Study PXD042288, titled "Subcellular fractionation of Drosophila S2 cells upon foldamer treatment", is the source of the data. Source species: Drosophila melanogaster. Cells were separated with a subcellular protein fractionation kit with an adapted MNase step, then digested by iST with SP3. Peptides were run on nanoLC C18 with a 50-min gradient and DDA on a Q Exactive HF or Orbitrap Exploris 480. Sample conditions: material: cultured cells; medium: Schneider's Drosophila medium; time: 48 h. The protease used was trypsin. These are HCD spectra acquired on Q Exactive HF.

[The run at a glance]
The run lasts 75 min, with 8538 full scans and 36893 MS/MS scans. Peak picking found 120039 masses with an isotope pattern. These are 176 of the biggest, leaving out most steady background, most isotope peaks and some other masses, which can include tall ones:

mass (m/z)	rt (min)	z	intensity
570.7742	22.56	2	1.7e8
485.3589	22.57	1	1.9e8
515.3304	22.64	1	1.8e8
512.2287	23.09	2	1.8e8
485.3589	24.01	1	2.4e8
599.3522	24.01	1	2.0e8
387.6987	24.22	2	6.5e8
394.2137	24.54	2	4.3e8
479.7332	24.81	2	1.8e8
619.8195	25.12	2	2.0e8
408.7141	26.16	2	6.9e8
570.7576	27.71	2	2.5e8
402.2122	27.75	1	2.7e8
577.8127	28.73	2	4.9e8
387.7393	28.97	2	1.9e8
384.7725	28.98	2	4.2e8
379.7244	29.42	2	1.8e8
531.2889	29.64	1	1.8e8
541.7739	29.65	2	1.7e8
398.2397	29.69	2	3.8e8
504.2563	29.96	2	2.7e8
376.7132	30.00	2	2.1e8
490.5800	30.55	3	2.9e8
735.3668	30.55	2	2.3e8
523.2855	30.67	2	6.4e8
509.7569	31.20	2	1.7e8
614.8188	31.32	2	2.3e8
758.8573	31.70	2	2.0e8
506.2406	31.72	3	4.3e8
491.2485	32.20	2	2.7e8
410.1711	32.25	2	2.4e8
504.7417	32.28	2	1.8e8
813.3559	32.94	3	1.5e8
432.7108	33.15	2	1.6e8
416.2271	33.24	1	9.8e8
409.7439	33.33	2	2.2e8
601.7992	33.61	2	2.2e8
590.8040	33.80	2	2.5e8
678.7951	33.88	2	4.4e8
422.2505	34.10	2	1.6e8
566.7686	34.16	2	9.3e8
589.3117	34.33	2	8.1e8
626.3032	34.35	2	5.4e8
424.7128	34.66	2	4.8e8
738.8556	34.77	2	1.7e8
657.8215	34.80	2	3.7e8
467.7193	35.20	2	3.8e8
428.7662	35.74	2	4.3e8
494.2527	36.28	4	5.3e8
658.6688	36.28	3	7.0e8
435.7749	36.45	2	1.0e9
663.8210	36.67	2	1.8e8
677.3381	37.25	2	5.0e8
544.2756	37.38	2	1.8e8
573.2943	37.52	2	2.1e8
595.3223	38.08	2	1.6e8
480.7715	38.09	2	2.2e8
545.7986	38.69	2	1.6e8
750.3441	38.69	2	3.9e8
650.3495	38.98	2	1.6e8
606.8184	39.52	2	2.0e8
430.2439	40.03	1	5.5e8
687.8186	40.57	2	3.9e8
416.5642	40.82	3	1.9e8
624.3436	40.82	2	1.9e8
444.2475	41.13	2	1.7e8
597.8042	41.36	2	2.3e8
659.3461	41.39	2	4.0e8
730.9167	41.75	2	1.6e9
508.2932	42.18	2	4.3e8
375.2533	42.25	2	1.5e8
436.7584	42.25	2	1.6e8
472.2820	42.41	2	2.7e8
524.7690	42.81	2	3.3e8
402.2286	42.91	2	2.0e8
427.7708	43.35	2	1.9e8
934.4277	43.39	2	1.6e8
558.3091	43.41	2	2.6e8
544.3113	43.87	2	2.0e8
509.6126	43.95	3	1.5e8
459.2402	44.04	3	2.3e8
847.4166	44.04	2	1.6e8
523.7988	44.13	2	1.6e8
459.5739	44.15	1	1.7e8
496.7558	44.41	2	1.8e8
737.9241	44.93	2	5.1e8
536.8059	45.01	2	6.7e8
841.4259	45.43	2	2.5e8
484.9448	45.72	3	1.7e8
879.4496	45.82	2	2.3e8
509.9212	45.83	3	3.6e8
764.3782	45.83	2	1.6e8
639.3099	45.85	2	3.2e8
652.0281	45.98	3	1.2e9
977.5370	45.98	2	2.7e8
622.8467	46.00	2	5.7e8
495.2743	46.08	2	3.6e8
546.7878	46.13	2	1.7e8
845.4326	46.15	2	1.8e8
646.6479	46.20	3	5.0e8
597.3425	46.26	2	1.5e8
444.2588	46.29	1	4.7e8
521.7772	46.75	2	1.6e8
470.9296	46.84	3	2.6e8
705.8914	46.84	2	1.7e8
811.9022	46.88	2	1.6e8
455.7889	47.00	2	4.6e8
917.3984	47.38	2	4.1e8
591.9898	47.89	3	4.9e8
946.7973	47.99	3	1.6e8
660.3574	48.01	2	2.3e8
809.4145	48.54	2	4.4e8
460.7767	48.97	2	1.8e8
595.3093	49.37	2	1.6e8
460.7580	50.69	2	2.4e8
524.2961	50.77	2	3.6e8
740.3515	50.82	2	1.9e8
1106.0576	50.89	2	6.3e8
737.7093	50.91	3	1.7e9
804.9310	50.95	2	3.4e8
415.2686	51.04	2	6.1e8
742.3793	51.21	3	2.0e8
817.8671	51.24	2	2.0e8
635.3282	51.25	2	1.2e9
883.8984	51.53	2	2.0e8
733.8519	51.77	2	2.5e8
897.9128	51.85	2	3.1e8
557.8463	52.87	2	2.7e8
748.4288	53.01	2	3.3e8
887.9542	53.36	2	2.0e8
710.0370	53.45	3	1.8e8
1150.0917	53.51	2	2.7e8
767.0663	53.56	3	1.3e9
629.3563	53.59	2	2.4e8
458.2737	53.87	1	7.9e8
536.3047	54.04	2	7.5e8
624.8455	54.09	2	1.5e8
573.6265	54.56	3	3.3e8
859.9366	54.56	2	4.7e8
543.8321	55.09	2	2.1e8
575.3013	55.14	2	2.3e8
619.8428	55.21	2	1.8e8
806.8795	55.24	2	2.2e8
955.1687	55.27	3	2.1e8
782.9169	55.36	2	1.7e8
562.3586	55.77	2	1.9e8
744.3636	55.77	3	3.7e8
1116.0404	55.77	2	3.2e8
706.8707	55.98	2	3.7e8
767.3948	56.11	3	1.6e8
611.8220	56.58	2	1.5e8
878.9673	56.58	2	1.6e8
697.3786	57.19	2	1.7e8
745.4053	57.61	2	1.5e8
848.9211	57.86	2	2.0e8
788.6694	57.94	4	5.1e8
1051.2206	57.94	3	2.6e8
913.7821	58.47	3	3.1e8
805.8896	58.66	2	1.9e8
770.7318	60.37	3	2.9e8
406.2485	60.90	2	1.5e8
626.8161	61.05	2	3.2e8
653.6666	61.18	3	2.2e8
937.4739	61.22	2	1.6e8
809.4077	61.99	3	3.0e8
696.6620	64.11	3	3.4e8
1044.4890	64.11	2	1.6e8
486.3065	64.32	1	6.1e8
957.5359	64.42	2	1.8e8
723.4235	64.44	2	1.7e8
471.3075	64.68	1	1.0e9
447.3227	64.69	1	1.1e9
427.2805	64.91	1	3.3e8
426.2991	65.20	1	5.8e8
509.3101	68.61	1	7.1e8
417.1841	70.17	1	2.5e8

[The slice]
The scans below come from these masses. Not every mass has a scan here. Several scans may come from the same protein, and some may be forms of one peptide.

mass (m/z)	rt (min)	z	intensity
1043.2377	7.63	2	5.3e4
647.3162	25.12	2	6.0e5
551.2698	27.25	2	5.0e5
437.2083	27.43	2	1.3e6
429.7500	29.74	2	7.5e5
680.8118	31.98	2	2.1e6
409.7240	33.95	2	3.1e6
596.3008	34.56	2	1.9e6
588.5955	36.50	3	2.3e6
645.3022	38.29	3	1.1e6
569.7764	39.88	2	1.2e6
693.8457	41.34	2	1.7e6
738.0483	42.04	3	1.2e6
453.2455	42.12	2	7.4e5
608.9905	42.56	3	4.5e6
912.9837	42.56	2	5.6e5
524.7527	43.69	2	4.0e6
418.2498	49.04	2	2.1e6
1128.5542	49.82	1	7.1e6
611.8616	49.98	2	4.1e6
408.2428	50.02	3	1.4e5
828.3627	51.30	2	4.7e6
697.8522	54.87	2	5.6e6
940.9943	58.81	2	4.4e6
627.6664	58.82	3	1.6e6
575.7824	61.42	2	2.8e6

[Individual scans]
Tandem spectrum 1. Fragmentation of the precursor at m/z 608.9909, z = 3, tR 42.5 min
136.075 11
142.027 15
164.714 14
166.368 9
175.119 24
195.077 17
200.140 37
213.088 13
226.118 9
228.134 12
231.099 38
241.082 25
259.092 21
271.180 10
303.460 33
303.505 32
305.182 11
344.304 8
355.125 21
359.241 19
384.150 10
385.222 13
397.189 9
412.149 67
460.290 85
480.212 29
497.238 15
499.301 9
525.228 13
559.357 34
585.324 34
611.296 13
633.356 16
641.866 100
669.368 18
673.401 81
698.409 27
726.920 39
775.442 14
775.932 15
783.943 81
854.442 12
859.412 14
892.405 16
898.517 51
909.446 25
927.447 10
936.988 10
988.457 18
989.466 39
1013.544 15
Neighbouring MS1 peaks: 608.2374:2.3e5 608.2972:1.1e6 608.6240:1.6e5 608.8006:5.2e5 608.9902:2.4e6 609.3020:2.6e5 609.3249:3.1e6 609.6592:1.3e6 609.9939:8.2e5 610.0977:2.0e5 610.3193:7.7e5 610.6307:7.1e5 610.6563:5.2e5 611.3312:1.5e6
Ion assignments:
| m/z | ion |
|---|---|
| 175.119 | y1 +R |
| 359.241 | y3 +AL |
| 460.290 | y4 +T |
| 559.357 | y5 +V |
| 673.401 | y6 +N |
| 898.517 | y8 +PQ |
| 1013.544 | y9 +D |
| 585.324 | y10^2 +R |
| 641.866 | y11^2 +I |
| 698.409 | y12^2 +L |
| 726.920 | y13^2 +G |
| 783.943 | y14^2 +N |
| 259.092 | b2 +EE |
| 927.447 | b8 |
| 271.180 | y2-NH3 |
| 633.356 | y11-NH3^2 |
| 241.082 | b2-H2O |
| 355.125 | b3-H2O |
| 412.149 | b4-H2O |
| 525.228 | b5-H2O |
| 909.446 | b8-H2O |
| 231.099 | a2 |
| 213.088 | int DP |
| 226.118 | int PQ |
| 385.222 | int IRD |
ID: EENGLIRDPQNVTALR - very high, 99%
Protein: Protein phosphatase PP2A 55 kDa regulatory subunit (tws, P36872)

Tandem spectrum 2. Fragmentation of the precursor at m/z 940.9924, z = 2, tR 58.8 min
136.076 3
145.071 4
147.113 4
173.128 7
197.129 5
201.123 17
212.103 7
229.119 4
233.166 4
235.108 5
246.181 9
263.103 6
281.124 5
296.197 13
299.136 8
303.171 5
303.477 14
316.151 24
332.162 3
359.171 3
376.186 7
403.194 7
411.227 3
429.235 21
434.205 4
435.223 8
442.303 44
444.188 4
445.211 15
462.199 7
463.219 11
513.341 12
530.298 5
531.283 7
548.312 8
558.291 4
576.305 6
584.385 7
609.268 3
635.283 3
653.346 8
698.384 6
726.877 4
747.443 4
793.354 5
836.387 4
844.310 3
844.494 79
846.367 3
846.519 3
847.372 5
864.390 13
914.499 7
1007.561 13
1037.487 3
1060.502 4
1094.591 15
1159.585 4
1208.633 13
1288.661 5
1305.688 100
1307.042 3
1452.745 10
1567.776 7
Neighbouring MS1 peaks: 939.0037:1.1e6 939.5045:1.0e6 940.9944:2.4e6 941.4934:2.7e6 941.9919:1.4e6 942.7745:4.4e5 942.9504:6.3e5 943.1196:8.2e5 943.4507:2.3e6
Ion assignments:
| m/z | ion |
|---|---|
| 147.113 | y1 +K |
| 246.181 | y2 +V |
| 442.303 | y4 +PV |
| 513.341 | y5 +A |
| 747.443 | y7 +YA |
| 844.494 | y8 +P |
| 1007.561 | y9 +Y |
| 1094.591 | y10 +S |
| 1208.633 | y11 +N |
| 1305.688 | y12 +P |
| 653.346 | y12^2 |
| 1452.745 | y13 +F |
| 726.877 | y13^2 |
| 1567.776 | y14 +D |
| 201.123 | b2 +LS |
| 429.235 | b4 +LD |
| 576.305 | b5 +F |
| 1037.487 | b9 |
| 1288.661 | y12-NH3 |
| 296.197 | b3-H2O |
| 411.227 | b4-H2O |
| 558.291 | b5-H2O |
| 173.128 | a2 |
| 548.312 | a5 |
| 197.129 | int PV |
| 212.103 | int PN |
| 229.119 | int LD |
| 235.108 | int YA |
| 263.103 | int DF |
| 281.124 | int PNS-H2O |
| 299.136 | int PNS |
| 316.151 | int SLD |
| 332.162 | int PYA |
| 359.171 | int FPN |
| 376.186 | int LDF |
| 462.199 | int PNSY |
| 463.219 | int SLDF |
| 136.076 | imm. Y |
ID: LSLDFPNSYPYAAPVVK - very high, 99%
Protein: Ubiquitin-conjugating enzyme E2 C (vih, Q9VTY6)

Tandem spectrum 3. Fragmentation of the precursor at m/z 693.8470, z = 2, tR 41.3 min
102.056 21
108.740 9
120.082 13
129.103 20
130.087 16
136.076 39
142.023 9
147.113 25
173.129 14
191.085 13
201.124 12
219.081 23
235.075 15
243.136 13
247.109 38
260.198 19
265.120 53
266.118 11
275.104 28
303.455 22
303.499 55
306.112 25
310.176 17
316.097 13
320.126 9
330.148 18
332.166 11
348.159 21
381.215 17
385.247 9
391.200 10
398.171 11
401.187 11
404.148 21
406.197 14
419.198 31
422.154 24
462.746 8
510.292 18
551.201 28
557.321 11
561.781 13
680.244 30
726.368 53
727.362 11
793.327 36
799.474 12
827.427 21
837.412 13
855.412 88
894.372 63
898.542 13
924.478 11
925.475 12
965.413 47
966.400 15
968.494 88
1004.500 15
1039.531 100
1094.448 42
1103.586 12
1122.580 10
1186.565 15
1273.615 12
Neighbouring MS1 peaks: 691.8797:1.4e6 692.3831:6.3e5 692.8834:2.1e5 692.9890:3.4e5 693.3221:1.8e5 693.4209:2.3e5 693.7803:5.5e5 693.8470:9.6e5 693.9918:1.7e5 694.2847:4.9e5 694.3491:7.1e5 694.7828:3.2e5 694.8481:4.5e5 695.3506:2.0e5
Ion assignments:
| m/z | ion |
|---|---|
| 147.113 | y1 +K |
| 260.198 | y2 +I |
| 510.292 | y4 +SY |
| 726.368 | y6 +SE |
| 855.412 | y7 +E |
| 968.494 | y8 +L |
| 1039.531 | y9 +A |
| 1186.565 | y10 +M[+15.9949] |
| 1273.615 | y11 +S |
| 201.124 | b2 +LS |
| 348.159 | b3 +M[+15.9949] |
| 419.198 | b4 +A |
| 129.103 | y1-H2O |
| 130.087 | y1-NH3 |
| 837.412 | y7-H2O |
| 330.148 | b3-H2O |
| 401.187 | b4-H2O |
| 173.129 | a2 |
| 391.200 | a4 |
| 306.112 | int SM[+15.9949]A |
| 332.166 | int M[+15.9949]AL |
| 102.056 | imm. E |
| 136.076 | imm. Y |
ID: LSM[+15.9949]ALESESYIK - very high, 99%
Protein: Serine/threonine-protein phosphatase 4 regulatory subunit 3 (flfl, Q9VFS5)

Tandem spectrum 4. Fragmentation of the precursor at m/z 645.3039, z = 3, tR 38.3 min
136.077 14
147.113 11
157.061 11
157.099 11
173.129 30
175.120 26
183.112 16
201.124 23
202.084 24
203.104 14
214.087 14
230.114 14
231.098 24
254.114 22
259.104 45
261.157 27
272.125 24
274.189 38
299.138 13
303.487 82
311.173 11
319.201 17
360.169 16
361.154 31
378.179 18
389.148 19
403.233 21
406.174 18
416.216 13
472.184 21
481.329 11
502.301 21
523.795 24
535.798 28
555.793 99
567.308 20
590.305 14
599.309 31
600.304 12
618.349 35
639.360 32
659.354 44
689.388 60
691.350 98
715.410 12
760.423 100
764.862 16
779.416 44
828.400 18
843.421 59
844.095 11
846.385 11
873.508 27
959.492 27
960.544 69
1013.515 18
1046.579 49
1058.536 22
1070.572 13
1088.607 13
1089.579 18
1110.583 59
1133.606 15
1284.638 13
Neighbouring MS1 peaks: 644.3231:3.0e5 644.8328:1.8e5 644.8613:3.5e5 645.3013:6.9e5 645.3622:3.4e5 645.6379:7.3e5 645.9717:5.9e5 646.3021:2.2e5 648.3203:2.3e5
Ion assignments:
| m/z | ion |
|---|---|
| 175.120 | y1 +R |
| 274.189 | y2 +V |
| 403.233 | y3 +E |
| 502.301 | y4 +V |
| 639.360 | y5 +H |
| 843.421 | y7 +GM[+15.9949] |
| 1013.515 | y9 +GI |
| 1110.583 | y10 +P |
| 555.793 | y10^2 |
| 599.309 | y11^2 +S |
| 1284.638 | y12 +S |
| 691.350 | y13^2 +P |
| 764.862 | y14^2 +M[+15.9949] |
| 202.084 | b2 +SN |
| 259.104 | b3 +G |
| 406.174 | b4 +F |
| 779.416 | y7-CH4SO |
| 1046.579 | y10-CH4SO |
| 523.795 | y10-CH4SO^2 |
| 1133.606 | y11-CH4SO |
| 567.308 | y11-CH4SO^2 |
| 590.305 | y11-H2O^2 |
| 659.354 | y13-CH4SO^2 |
| 389.148 | b4-NH3 |
| 378.179 | a4 |
| 254.114 | int PSS-H2O |
| 272.125 | int PSS |
ID: SNGFM[+15.9949]PSSPGIGM[+15.9949]HVEVR - very high, 99%
Protein: Transmembrane emp24 domain-containing protein eca (eca, Q9I7K5)

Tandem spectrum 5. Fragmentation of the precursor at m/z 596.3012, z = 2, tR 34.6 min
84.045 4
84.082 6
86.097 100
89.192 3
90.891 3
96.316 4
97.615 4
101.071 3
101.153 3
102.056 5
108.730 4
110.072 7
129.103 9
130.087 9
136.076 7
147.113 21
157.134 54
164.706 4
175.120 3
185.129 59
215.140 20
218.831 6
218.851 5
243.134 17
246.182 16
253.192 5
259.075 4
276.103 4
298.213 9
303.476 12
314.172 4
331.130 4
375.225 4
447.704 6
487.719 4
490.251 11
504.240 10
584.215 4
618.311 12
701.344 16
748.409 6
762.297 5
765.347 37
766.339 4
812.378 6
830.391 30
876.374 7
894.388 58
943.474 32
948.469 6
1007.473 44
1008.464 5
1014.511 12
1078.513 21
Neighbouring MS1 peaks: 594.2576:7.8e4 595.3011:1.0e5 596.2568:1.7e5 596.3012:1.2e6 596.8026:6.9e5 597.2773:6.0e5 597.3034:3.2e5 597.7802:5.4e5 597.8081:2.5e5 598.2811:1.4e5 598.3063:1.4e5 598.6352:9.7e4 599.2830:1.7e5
Ion assignments:
| m/z | ion |
|---|---|
| 147.113 | y1 +K |
| 246.182 | y2 +V |
| 375.225 | y3 +E |
| 490.251 | y4 +D |
| 618.311 | y5 +Q |
| 765.347 | y6 +M[+15.9949] |
| 894.388 | y7 +E |
| 1007.473 | y8 +L |
| 504.240 | y8^2 |
| 1078.513 | y9 +A |
| 185.129 | b2 +LA |
| 298.213 | b3 +L |
| 129.103 | y1-H2O |
| 130.087 | y1-NH3 |
| 701.344 | y6-CH4SO |
| 830.391 | y7-CH4SO |
| 876.374 | y7-H2O |
| 943.474 | y8-CH4SO |
| 1014.511 | y9-CH4SO |
| 157.134 | a2 |
| 215.140 | int LE-CO |
| 243.134 | int LE |
| 276.103 | int M[+15.9949]Q |
| 314.172 | int ALE |
| 84.045 | imm. E-H2O |
| 84.082 | imm. K-NH3 |
| 86.097 | imm. L/I |
| 101.071 | imm. Q |
| 102.056 | imm. E |
ID: LALEM[+15.9949]QDEVK - very high, 99%
Protein: Cytochrome c oxidase assembly factor 7 homolog (Coa7, Q9W5N0)

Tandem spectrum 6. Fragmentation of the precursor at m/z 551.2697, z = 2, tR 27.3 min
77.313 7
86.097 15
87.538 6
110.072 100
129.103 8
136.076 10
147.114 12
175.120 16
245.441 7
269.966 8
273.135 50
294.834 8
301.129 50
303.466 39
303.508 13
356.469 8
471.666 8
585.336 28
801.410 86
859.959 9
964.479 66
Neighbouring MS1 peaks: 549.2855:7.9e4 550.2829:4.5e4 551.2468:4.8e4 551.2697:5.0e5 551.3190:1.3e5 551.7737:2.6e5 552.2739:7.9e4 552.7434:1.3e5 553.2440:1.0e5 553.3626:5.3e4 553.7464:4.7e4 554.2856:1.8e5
Ion assignments:
| m/z | ion |
|---|---|
| 175.120 | y1 +R |
| 585.336 | y5 |
| 801.410 | y7 +SE |
| 964.479 | y8 +Y |
| 301.129 | b2 +HY |
| 273.135 | a2 |
| 86.097 | imm. L/I |
| 110.072 | imm. H |
| 136.076 | imm. Y |
ID: HYSEPLAER - very high, 99%
Protein: RE23139p1 (CG32920, Q9VEC8)

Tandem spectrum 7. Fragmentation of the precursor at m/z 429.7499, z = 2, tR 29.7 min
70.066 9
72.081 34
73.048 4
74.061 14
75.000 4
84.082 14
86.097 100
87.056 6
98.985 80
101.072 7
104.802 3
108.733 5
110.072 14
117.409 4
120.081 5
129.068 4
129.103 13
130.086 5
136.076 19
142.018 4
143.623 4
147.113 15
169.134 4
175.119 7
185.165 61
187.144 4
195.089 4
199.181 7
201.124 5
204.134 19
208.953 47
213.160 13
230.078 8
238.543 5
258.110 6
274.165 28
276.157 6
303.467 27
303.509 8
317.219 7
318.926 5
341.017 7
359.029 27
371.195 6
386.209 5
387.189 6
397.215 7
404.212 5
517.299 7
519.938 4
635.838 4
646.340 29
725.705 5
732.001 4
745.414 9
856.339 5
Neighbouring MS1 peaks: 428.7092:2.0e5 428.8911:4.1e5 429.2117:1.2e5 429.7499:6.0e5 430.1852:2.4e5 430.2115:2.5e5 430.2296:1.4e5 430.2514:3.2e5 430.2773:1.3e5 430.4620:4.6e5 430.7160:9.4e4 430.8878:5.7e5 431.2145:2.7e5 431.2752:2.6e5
Ion assignments:
| m/z | ion |
|---|---|
| 147.113 | y1 +K |
| 276.157 | y2 +E |
| 404.212 | y3 +Q |
| 517.299 | y4 +I |
| 646.340 | y5 +E |
| 745.414 | y6 +V |
| 213.160 | b2 +LV |
| 129.103 | y1-H2O |
| 130.086 | y1-NH3 |
| 386.209 | y3-H2O |
| 387.189 | y3-NH3 |
| 185.165 | a2 |
| 371.195 | int EIQ |
| 72.081 | imm. V |
| 84.082 | imm. K-NH3 |
| 86.097 | imm. L/I |
| 101.072 | imm. Q |
ID: LVEIQEK - very high, 99%
Protein: RE58433p (Creld, Q9VPJ0)

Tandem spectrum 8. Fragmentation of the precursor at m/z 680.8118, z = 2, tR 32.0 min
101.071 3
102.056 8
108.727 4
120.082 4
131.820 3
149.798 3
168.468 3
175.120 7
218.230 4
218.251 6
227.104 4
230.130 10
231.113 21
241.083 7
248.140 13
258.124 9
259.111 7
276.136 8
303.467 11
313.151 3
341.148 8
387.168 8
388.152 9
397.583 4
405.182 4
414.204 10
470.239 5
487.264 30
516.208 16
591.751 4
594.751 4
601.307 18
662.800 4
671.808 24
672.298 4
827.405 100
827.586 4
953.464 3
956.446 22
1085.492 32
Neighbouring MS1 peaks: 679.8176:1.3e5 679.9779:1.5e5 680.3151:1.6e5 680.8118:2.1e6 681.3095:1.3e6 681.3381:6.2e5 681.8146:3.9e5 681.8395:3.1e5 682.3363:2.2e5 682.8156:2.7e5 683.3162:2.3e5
Ion assignments:
| m/z | ion |
|---|---|
| 175.120 | y1 +R |
| 487.264 | y4 +PTN |
| 601.307 | y5 +N |
| 827.405 | y7 +PE |
| 414.204 | y7^2 |
| 956.446 | y8 +E |
| 1085.492 | y9 +E |
| 276.136 | b2 +QF |
| 405.182 | b3 +E |
| 470.239 | y4-NH3 |
| 258.124 | b2-H2O |
| 259.111 | b2-NH3 |
| 387.168 | b3-H2O |
| 388.152 | b3-NH3 |
| 516.208 | b4-H2O |
| 101.071 | a1 |
| 248.140 | a2 |
| 671.808 | precursor-H2O^2 |
| 672.298 | precursor-NH3^2 |
| 227.104 | int EP |
| 313.151 | int NPT |
| 341.148 | int PEN |
| 102.056 | imm. E |
| 120.082 | imm. F |
ID: QFEEPENPTNR - very high, 99%
Protein: Protein phosphatase PP2A 55 kDa regulatory subunit (tws, P36872)

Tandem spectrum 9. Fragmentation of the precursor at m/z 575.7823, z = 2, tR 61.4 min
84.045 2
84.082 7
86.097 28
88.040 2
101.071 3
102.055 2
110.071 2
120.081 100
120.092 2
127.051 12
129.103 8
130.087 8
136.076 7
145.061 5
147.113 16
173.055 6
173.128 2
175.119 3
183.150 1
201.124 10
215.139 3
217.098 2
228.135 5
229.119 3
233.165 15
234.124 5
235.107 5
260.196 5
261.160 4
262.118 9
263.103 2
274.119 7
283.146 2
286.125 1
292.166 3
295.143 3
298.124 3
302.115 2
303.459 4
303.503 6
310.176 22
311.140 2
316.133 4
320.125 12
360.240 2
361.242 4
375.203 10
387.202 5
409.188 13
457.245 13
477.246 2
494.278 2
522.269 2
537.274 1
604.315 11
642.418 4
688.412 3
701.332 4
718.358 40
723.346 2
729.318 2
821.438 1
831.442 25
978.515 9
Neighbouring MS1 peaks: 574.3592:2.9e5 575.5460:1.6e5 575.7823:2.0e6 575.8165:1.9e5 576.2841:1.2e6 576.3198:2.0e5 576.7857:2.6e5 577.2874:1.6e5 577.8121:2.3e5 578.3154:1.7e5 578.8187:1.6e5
Ion assignments:
| m/z | ion |
|---|---|
| 147.113 | y1 +K |
| 310.176 | y2 +Y |
| 457.245 | y3 +F |
| 604.315 | y4 +F |
| 718.358 | y5 +N |
| 831.442 | y6 +L |
| 978.515 | y7 +F |
| 173.055 | b2 +GD |
| 320.125 | b3 +F |
| 129.103 | y1-H2O |
| 130.087 | y1-NH3 |
| 292.166 | y2-H2O |
| 701.332 | y5-NH3 |
| 302.115 | b3-H2O |
| 145.061 | a2 |
| 228.135 | int LN |
| 233.165 | int FL-CO |
| 234.124 | int NF-CO |
| 235.107 | int DF-CO |
| 261.160 | int FL |
| 262.118 | int NF |
| 263.103 | int DF |
| 283.146 | int FY-CO |
| 295.143 | int FF |
| 311.140 | int FY |
| 375.203 | int FLN |
| 409.188 | int NFF |
| 522.269 | int FLNF |
| 84.082 | imm. K-NH3 |
| 86.097 | imm. L/I |
| 88.040 | imm. D |
| 120.081 | imm. F |
| 136.076 | imm. Y |
ID: GDFLNFFYK - very high, 99%
Protein: Serine/threonine-protein phosphatase 4 regulatory subunit 3 (flfl, Q9VFS5)

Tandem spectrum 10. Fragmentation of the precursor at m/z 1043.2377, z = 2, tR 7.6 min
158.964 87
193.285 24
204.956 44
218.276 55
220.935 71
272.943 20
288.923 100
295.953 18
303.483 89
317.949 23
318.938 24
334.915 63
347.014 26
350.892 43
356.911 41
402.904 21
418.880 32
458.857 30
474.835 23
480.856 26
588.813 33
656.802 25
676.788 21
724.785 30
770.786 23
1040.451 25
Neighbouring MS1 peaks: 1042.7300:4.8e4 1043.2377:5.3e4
Ion assignments: none made
ID: no peptide assigned

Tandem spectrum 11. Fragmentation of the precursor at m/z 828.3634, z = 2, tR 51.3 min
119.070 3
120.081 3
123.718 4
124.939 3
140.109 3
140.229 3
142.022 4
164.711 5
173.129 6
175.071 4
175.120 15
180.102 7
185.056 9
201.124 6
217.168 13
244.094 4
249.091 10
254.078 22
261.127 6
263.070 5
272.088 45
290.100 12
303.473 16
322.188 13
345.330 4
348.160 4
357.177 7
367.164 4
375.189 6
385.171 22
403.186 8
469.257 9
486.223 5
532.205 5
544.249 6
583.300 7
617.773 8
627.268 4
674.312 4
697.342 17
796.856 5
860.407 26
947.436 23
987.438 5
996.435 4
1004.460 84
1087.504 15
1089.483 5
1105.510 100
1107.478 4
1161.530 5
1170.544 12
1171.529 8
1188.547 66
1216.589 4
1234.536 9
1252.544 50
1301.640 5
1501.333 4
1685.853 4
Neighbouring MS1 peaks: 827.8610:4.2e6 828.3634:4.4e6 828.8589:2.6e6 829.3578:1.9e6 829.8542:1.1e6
Ion assignments:
| m/z | ion |
|---|---|
| 175.120 | y1 +R |
| 322.188 | y2 +F |
| 469.257 | y3 +F |
| 583.300 | y4 +N |
| 697.342 | y5 +N |
| 860.407 | y6 +Y |
| 947.436 | y7 +S |
| 1004.460 | y8 +G |
| 1105.510 | y9 +T |
| 1252.544 | y10 +M[+15.9949] |
| 290.100 | b3 +DSS |
| 403.186 | b4 +I |
| 987.438 | y8-NH3 |
| 1087.504 | y9-H2O |
| 544.249 | y9-H2O^2 |
| 1188.547 | y10-CH4SO |
| 1234.536 | y10-H2O |
| 617.773 | y10-H2O^2 |
| 674.312 | y11-H2O^2 |
| 185.056 | b2-H2O |
| 272.088 | b3-H2O |
| 385.171 | b4-H2O |
| 486.223 | b5-CH4SO |
| 532.205 | b5-H2O |
| 175.071 | a2 |
| 375.189 | a4 |
| 173.129 | int SI-CO |
| 201.124 | int SI |
| 249.091 | int M[+15.9949]T |
| 261.127 | int IM[+15.9949] |
| 348.160 | int SIM[+15.9949] |
| 120.081 | imm. F |
ID: DSSIM[+15.9949]TGSYNNFFR isolated at M+1 - very high, 99%
Protein: Protein phosphatase PP2A 55 kDa regulatory subunit (tws, P36872)

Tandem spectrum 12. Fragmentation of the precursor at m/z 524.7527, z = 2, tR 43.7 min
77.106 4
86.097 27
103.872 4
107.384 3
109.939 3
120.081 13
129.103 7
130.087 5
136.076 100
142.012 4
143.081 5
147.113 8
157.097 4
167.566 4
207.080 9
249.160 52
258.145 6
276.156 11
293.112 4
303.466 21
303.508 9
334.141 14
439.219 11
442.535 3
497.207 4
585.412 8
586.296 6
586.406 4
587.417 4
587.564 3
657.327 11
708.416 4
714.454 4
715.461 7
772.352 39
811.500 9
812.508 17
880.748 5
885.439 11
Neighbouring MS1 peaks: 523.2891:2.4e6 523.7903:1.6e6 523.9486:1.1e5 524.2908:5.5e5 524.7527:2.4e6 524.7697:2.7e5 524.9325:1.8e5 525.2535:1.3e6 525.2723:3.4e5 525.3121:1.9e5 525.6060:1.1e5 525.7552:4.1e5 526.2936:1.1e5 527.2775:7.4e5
Ion assignments:
| m/z | ion |
|---|---|
| 147.113 | y1 +K |
| 276.156 | y2 +E |
| 439.219 | y3 +Y |
| 657.327 | y5 +AF |
| 772.352 | y6 +D |
| 885.439 | y7 +L |
| 129.103 | y1-H2O |
| 130.087 | y1-NH3 |
| 258.145 | y2-H2O |
| 249.160 | a2 |
| 293.112 | int YE |
| 334.141 | int DAF |
| 497.207 | int DAFY |
| 86.097 | imm. L/I |
| 120.081 | imm. F |
| 136.076 | imm. Y |
ID: YLDAFYEK - very high, 99%
Protein: Ubiquitin-conjugating enzyme E2 C (vih, Q9VTY6)

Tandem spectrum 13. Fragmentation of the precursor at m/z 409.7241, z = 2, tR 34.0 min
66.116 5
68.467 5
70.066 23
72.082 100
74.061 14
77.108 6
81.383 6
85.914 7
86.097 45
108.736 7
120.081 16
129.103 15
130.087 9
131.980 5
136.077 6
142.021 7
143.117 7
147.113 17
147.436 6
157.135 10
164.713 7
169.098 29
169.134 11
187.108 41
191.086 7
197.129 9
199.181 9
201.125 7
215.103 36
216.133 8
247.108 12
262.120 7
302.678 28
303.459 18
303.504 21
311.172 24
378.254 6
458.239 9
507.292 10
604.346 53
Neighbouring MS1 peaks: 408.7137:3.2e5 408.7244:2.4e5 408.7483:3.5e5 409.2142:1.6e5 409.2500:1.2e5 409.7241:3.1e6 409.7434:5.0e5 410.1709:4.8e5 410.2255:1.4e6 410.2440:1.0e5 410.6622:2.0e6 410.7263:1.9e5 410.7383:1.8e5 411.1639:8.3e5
Ion assignments: none made
ID: none found

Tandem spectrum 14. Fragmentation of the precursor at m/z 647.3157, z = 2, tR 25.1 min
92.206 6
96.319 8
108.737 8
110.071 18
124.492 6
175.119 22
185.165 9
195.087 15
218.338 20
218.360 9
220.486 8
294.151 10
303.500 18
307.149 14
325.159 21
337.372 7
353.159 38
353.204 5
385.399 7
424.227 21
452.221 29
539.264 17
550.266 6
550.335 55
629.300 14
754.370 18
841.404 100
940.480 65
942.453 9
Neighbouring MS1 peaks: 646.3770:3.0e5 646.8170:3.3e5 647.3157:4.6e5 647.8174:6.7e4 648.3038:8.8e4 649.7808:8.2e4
Ion assignments:
| m/z | ion |
|---|---|
| 175.119 | y1 +R |
| 754.370 | y6 |
| 841.404 | y7 +S |
| 940.480 | y8 +V |
| 353.159 | b4 |
| 452.221 | b5 +V |
| 539.264 | b6 +S |
| 195.087 | int GH |
| 110.071 | imm. H |
ID: GTGHVSSTYVER isolated at M+1 - moderate, 80%
Protein: Serine/threonine-protein phosphatase 4 regulatory subunit 3 (flfl, Q9VFS5), if the peptide is right

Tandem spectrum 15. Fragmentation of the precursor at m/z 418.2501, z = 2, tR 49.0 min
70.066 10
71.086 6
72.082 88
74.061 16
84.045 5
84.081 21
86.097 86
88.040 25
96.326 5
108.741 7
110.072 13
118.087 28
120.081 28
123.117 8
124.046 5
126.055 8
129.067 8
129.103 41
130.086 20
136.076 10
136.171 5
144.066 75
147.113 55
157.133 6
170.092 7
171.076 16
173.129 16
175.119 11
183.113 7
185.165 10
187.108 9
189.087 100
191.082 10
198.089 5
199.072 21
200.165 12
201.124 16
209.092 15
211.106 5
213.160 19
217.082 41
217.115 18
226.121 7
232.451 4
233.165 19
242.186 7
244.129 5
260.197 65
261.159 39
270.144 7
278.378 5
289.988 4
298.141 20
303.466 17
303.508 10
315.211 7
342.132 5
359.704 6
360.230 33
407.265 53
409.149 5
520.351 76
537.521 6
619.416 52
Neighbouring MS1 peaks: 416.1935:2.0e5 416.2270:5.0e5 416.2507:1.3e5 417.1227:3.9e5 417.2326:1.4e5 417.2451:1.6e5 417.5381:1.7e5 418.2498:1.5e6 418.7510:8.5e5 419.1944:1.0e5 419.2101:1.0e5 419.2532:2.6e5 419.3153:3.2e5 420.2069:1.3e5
Ion assignments:
| m/z | ion |
|---|---|
| 147.113 | y1 +K |
| 260.197 | y2 +L |
| 407.265 | y3 +F |
| 520.351 | y4 +L |
| 619.416 | y5 +V |
| 217.082 | b2 +DT |
| 129.103 | y1-H2O |
| 130.086 | y1-NH3 |
| 242.186 | y2-H2O |
| 199.072 | b2-H2O |
| 298.141 | b3-H2O |
| 88.040 | a1 |
| 189.087 | a2 |
| 173.129 | int TV-CO |
| 183.113 | int TV-H2O |
| 185.165 | int VL-CO |
| 201.124 | int TV |
| 213.160 | int VL |
| 233.165 | int LF-CO |
| 261.159 | int LF |
| 360.230 | int VLF |
| 72.082 | imm. V |
| 74.061 | imm. T |
| 84.081 | imm. K-NH3 |
| 86.097 | imm. L/I |
| 120.081 | imm. F |
ID: DTVLFLK - very high, 99%
Protein: Serine/threonine-protein phosphatase 4 regulatory subunit 3 (flfl, Q9VFS5)

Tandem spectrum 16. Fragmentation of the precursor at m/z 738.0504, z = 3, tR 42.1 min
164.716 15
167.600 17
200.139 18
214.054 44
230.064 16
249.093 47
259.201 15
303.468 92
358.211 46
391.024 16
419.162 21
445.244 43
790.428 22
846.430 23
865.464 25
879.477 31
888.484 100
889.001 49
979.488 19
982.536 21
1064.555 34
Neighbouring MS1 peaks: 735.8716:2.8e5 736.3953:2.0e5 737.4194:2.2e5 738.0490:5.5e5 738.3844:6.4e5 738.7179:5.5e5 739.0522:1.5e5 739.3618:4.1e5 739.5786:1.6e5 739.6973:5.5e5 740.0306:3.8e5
Ion assignments:
| m/z | ion |
|---|---|
| 358.211 | y3 +PNK |
| 445.244 | y4 +S |
| 790.428 | y15^2 |
| 888.484 | y17^2 +PV |
| 982.536 | y19^2 +ST |
| 249.093 | b2 +TM[+15.9949] |
| 879.477 | y17-H2O^2 |
| 419.162 | b4-H2O |
ID: TM[+15.9949]STPVGSLQTGHEVIISPNK - high, 90%
Protein: non-specific serine/threonine protein kinase (gish, A0A0B4KHL4)

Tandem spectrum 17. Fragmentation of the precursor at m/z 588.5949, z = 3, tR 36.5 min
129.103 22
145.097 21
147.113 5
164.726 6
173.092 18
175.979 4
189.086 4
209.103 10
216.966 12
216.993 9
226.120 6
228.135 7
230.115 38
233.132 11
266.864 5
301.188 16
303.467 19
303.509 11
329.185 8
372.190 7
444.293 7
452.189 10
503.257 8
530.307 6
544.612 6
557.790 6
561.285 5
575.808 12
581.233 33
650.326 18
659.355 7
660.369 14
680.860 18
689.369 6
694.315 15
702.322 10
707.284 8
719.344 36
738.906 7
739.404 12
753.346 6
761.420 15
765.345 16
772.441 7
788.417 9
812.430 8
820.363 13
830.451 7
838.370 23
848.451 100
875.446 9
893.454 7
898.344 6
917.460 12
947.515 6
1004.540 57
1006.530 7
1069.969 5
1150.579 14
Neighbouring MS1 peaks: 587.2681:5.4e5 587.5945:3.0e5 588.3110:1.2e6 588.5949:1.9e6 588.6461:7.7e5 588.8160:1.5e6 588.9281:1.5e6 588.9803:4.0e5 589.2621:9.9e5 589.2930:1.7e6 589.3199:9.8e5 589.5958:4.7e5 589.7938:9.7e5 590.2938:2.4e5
Ion assignments: none made
ID: unassigned
Several fragments fit a peptide of similar m/z: TAGVSTTDLVGR/2 at m/z 588.82, with b2 173.092, b3 230.115, b4 329.185, y4 444.293, y6 660.369, y7 761.420, y8 848.451, y9 947.515, y10 1004.540

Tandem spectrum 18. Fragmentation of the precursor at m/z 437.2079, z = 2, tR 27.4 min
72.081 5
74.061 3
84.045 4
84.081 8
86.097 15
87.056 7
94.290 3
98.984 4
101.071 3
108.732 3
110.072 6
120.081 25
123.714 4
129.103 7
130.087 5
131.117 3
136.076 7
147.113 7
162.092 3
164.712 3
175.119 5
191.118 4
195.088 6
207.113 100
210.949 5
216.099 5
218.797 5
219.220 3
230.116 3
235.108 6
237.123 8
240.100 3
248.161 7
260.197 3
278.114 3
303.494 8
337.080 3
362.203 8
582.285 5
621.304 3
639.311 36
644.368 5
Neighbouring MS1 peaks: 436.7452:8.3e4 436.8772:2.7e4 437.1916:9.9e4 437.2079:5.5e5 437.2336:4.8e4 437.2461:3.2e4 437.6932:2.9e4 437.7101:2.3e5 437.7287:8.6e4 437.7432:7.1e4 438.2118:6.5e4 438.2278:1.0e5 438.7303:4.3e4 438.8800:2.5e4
Ion assignments:
| m/z | ion |
|---|---|
| 147.113 | y1 +K |
| 248.161 | y2 +T |
| 362.203 | y3 +N |
| 582.285 | y5 +GY |
| 639.311 | y6 +G |
| 235.108 | b2 +SF |
| 129.103 | y1-H2O |
| 130.087 | y1-NH3 |
| 621.304 | y6-H2O |
| 207.113 | a2 |
| 216.099 | int NT |
| 278.114 | int YN |
| 74.061 | imm. T |
| 84.081 | imm. K-NH3 |
| 87.056 | imm. N |
| 120.081 | imm. F |
| 136.076 | imm. Y |
ID: SFGGYNTK - very high, 99%
Protein: Protein phosphatase PP2A 55 kDa regulatory subunit (tws, P36872)

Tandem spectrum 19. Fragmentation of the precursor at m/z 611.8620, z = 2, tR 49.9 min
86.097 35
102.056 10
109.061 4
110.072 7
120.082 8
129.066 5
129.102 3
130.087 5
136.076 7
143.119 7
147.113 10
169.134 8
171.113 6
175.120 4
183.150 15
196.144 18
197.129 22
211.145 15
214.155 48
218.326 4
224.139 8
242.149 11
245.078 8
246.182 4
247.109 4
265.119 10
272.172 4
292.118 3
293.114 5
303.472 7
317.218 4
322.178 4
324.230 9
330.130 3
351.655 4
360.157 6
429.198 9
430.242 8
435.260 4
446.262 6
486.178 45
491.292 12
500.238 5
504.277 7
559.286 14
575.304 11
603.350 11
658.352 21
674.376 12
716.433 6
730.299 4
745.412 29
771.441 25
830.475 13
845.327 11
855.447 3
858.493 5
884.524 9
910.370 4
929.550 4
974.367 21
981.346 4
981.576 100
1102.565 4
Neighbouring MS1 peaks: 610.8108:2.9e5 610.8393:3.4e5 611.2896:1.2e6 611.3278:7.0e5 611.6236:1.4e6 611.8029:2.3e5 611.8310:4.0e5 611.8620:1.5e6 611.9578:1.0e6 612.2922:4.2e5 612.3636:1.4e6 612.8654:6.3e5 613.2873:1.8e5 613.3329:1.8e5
Ion assignments:
| m/z | ion |
|---|---|
| 175.120 | y1 +R |
| 272.172 | y2 +P |
| 430.242 | y4 +AS |
| 559.286 | y5 +E |
| 658.352 | y6 +V |
| 771.441 | y7 +L |
| 884.524 | y8 +L |
| 981.576 | y9 +P |
| 491.292 | y9^2 |
| 242.149 | b2 +QI |
| 224.139 | b2-H2O |
| 322.178 | b3-NH3 |
| 435.260 | b4-NH3 |
| 214.155 | a2 |
| 603.350 | precursor-NH3^2 |
| 183.150 | int IP-CO |
| 211.145 | int IP |
| 324.230 | int IPL |
| 86.097 | imm. L/I |
| 102.056 | imm. E |
ID: QIPLLVEASPR - very high, 99%
Protein: Protein phosphatase PP2A 55 kDa regulatory subunit (tws, P36872)
Probable co-eluting peptide: HSM[+15.9949]NPFDEIAVEEAVK/3 at m/z 611.29, with y1 147.113, y2 246.182, y3 317.218, y4 446.262, b4 486.178, y5 575.304, y6 674.376, b6 730.299, y7 745.412, b7 845.327, y8 858.493, b8 974.367, y10 1102.565

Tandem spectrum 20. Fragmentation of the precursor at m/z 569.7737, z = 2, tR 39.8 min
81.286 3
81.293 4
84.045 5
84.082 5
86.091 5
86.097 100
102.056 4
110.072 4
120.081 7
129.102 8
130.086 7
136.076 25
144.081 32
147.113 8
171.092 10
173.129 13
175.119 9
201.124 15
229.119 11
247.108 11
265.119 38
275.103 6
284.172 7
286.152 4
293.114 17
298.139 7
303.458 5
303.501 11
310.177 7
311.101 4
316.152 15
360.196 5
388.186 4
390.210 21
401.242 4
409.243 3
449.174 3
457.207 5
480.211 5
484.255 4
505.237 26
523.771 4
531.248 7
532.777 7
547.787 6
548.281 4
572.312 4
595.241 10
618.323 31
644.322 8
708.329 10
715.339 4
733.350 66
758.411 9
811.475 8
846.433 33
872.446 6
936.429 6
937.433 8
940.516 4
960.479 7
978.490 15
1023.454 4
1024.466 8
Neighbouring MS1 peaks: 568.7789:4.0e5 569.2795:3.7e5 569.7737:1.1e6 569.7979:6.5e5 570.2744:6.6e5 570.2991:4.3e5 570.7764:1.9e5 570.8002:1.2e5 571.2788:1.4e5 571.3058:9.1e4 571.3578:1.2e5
Ion assignments:
| m/z | ion |
|---|---|
| 175.119 | y1 +R |
| 390.210 | y3 +TN |
| 505.237 | y4 +D |
| 618.323 | y5 +L |
| 733.350 | y6 +D |
| 846.433 | y7 +I |
| 293.114 | b2 +EY |
| 715.339 | y6-H2O |
| 275.103 | b2-H2O |
| 388.186 | b3-H2O |
| 102.056 | a1 |
| 265.119 | a2 |
| 201.124 | int ID-CO |
| 229.119 | int ID |
| 84.045 | imm. E-H2O |
| 86.097 | imm. L/I |
| 136.076 | imm. Y |
ID: EYIDLDTNR - very high, 99%
Protein: non-specific serine/threonine protein kinase (gish, A0A0B4KHL4)

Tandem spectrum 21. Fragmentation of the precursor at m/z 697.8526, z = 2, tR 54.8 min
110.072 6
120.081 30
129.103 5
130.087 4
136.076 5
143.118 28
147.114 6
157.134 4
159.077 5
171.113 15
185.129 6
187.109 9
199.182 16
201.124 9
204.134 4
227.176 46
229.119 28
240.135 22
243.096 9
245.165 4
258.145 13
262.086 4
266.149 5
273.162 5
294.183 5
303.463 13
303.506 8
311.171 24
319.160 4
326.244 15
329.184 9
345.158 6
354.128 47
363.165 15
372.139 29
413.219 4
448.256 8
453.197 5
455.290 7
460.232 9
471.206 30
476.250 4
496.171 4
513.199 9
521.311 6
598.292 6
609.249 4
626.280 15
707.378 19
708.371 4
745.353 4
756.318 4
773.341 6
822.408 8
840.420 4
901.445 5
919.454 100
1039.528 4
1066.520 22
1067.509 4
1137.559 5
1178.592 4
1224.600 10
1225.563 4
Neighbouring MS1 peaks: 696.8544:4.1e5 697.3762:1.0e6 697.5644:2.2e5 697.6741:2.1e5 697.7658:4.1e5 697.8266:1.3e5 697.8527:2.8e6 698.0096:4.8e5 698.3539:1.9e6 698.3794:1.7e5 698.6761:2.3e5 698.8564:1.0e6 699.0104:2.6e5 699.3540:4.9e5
Ion assignments:
| m/z | ion |
|---|---|
| 147.114 | y1 +K |
| 294.183 | y2 +F |
| 521.311 | y4 +NI |
| 707.378 | y6 +GE |
| 822.408 | y7 +D |
| 919.454 | y8 +P |
| 460.232 | y8^2 |
| 1066.520 | y9 +F |
| 1137.559 | y10 +A |
| 1224.600 | y11 +S |
| 171.113 | b2 +GI |
| 258.145 | b3 +S |
| 329.184 | b4 +A |
| 476.250 | b5 +F |
| 745.353 | b8 +PDG |
| 129.103 | y1-H2O |
| 130.087 | y1-NH3 |
| 901.445 | y8-H2O |
| 240.135 | b3-H2O |
| 311.171 | b4-H2O |
| 143.118 | a2 |
| 448.256 | a5 |
| 159.077 | int SA |
| 201.124 | int IS |
| 513.199 | int PDGEN |
| 626.280 | int PDGENI |
| 120.081 | imm. F |
ID: GISAFPDGENIFK - very high, 99%
Protein: Ubiquitin-conjugating enzyme E2 C (vih, Q9VTY6)

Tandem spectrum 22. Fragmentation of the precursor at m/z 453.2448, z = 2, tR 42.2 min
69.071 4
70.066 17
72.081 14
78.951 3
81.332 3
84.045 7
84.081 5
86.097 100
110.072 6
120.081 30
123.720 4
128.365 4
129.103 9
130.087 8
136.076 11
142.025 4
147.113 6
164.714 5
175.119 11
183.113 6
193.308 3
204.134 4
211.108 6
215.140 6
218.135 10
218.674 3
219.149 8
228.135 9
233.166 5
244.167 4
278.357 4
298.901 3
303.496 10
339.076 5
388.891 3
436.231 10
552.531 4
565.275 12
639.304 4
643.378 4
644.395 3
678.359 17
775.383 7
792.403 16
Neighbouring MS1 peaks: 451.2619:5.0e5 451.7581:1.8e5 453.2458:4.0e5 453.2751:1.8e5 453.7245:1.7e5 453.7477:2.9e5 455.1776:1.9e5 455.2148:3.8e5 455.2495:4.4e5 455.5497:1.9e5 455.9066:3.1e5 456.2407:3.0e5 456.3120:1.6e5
Ion assignments:
| m/z | ion |
|---|---|
| 175.119 | y1 +R |
| 436.231 | y3 +NF |
| 565.275 | y4 +E |
| 678.359 | y5 +L |
| 792.403 | y6 +N |
| 228.135 | b2 +IN |
| 211.108 | b2-NH3 |
| 84.045 | imm. E-H2O |
| 86.097 | imm. L/I |
| 120.081 | imm. F |
ID: INLENFR - very high, 99%
Protein: Protein aubergine (aub, O76922)

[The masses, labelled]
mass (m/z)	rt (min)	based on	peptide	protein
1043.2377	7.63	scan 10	unlabelled	-
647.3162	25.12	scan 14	GTGHVSSTYVER isolated at M+1 (uncertain)	flfl, if the peptide is right
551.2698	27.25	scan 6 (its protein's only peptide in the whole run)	HYSEPLAER	RE23139p1 (Q9VEC8) (rests on one peptide)
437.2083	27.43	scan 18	SFGGYNTK	tws
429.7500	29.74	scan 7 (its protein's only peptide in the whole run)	LVEIQEK	Creld (rests on one peptide)
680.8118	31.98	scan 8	QFEEPENPTNR	tws
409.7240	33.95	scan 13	unlabelled	-
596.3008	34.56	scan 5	LALEM[+15.9949]QDEVK	Coa7
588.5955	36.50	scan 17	unlabelled	-
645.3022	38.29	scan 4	SNGFM[+15.9949]PSSPGIGM[+15.9949]HVEVR	eca
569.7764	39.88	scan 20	EYIDLDTNR	gish
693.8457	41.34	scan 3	LSM[+15.9949]ALESESYIK	flfl
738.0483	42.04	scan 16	TM[+15.9949]STPVGSLQTGHEVIISPNK	gish
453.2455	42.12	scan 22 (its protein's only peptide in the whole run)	INLENFR	aub (rests on one peptide)
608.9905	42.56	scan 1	EENGLIRDPQNVTALR	tws
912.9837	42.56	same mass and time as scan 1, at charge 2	EENGLIRDPQNVTALR	tws
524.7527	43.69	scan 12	YLDAFYEK	vih
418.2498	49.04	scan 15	DTVLFLK	flfl
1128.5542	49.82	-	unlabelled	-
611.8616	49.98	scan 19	QIPLLVEASPR	tws
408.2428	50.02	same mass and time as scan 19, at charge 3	QIPLLVEASPR	tws
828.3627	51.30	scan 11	DSSIM[+15.9949]TGSYNNFFR isolated at M+1	tws
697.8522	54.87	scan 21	GISAFPDGENIFK	vih
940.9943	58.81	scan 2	LSLDFPNSYPYAAPVVK	vih
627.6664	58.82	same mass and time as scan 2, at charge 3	LSLDFPNSYPYAAPVVK	vih
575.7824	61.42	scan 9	GDFLNFFYK	flfl

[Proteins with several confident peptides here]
- Scans 1, 8, 11, 18 and 19: 5 peptides of Protein phosphatase PP2A 55 kDa regulatory subunit (tws, P36872). These scans cover residues 183-206, 212-222, 321-331 and 407-420 of its 499 residues.
- Scans 2, 12 and 21: 3 peptides of Ubiquitin-conjugating enzyme E2 C (vih, Q9VTY6). These scans cover residues 51-63, 83-99 and 167-174 of its 178 residues.
- Scans 3, 9 and 15: 3 peptides of Serine/threonine-protein phosphatase 4 regulatory subunit 3 (flfl, Q9VFS5). These scans cover residues 163-174, 334-340 and 457-465 of its 980 residues. Scan 14 may belong here too.
- Scans 16 and 20: 2 peptides of non-specific serine/threonine protein kinase (gish, A0A0B4KHL4). These scans cover residues 216-224 and 355-375 of its 537 residues.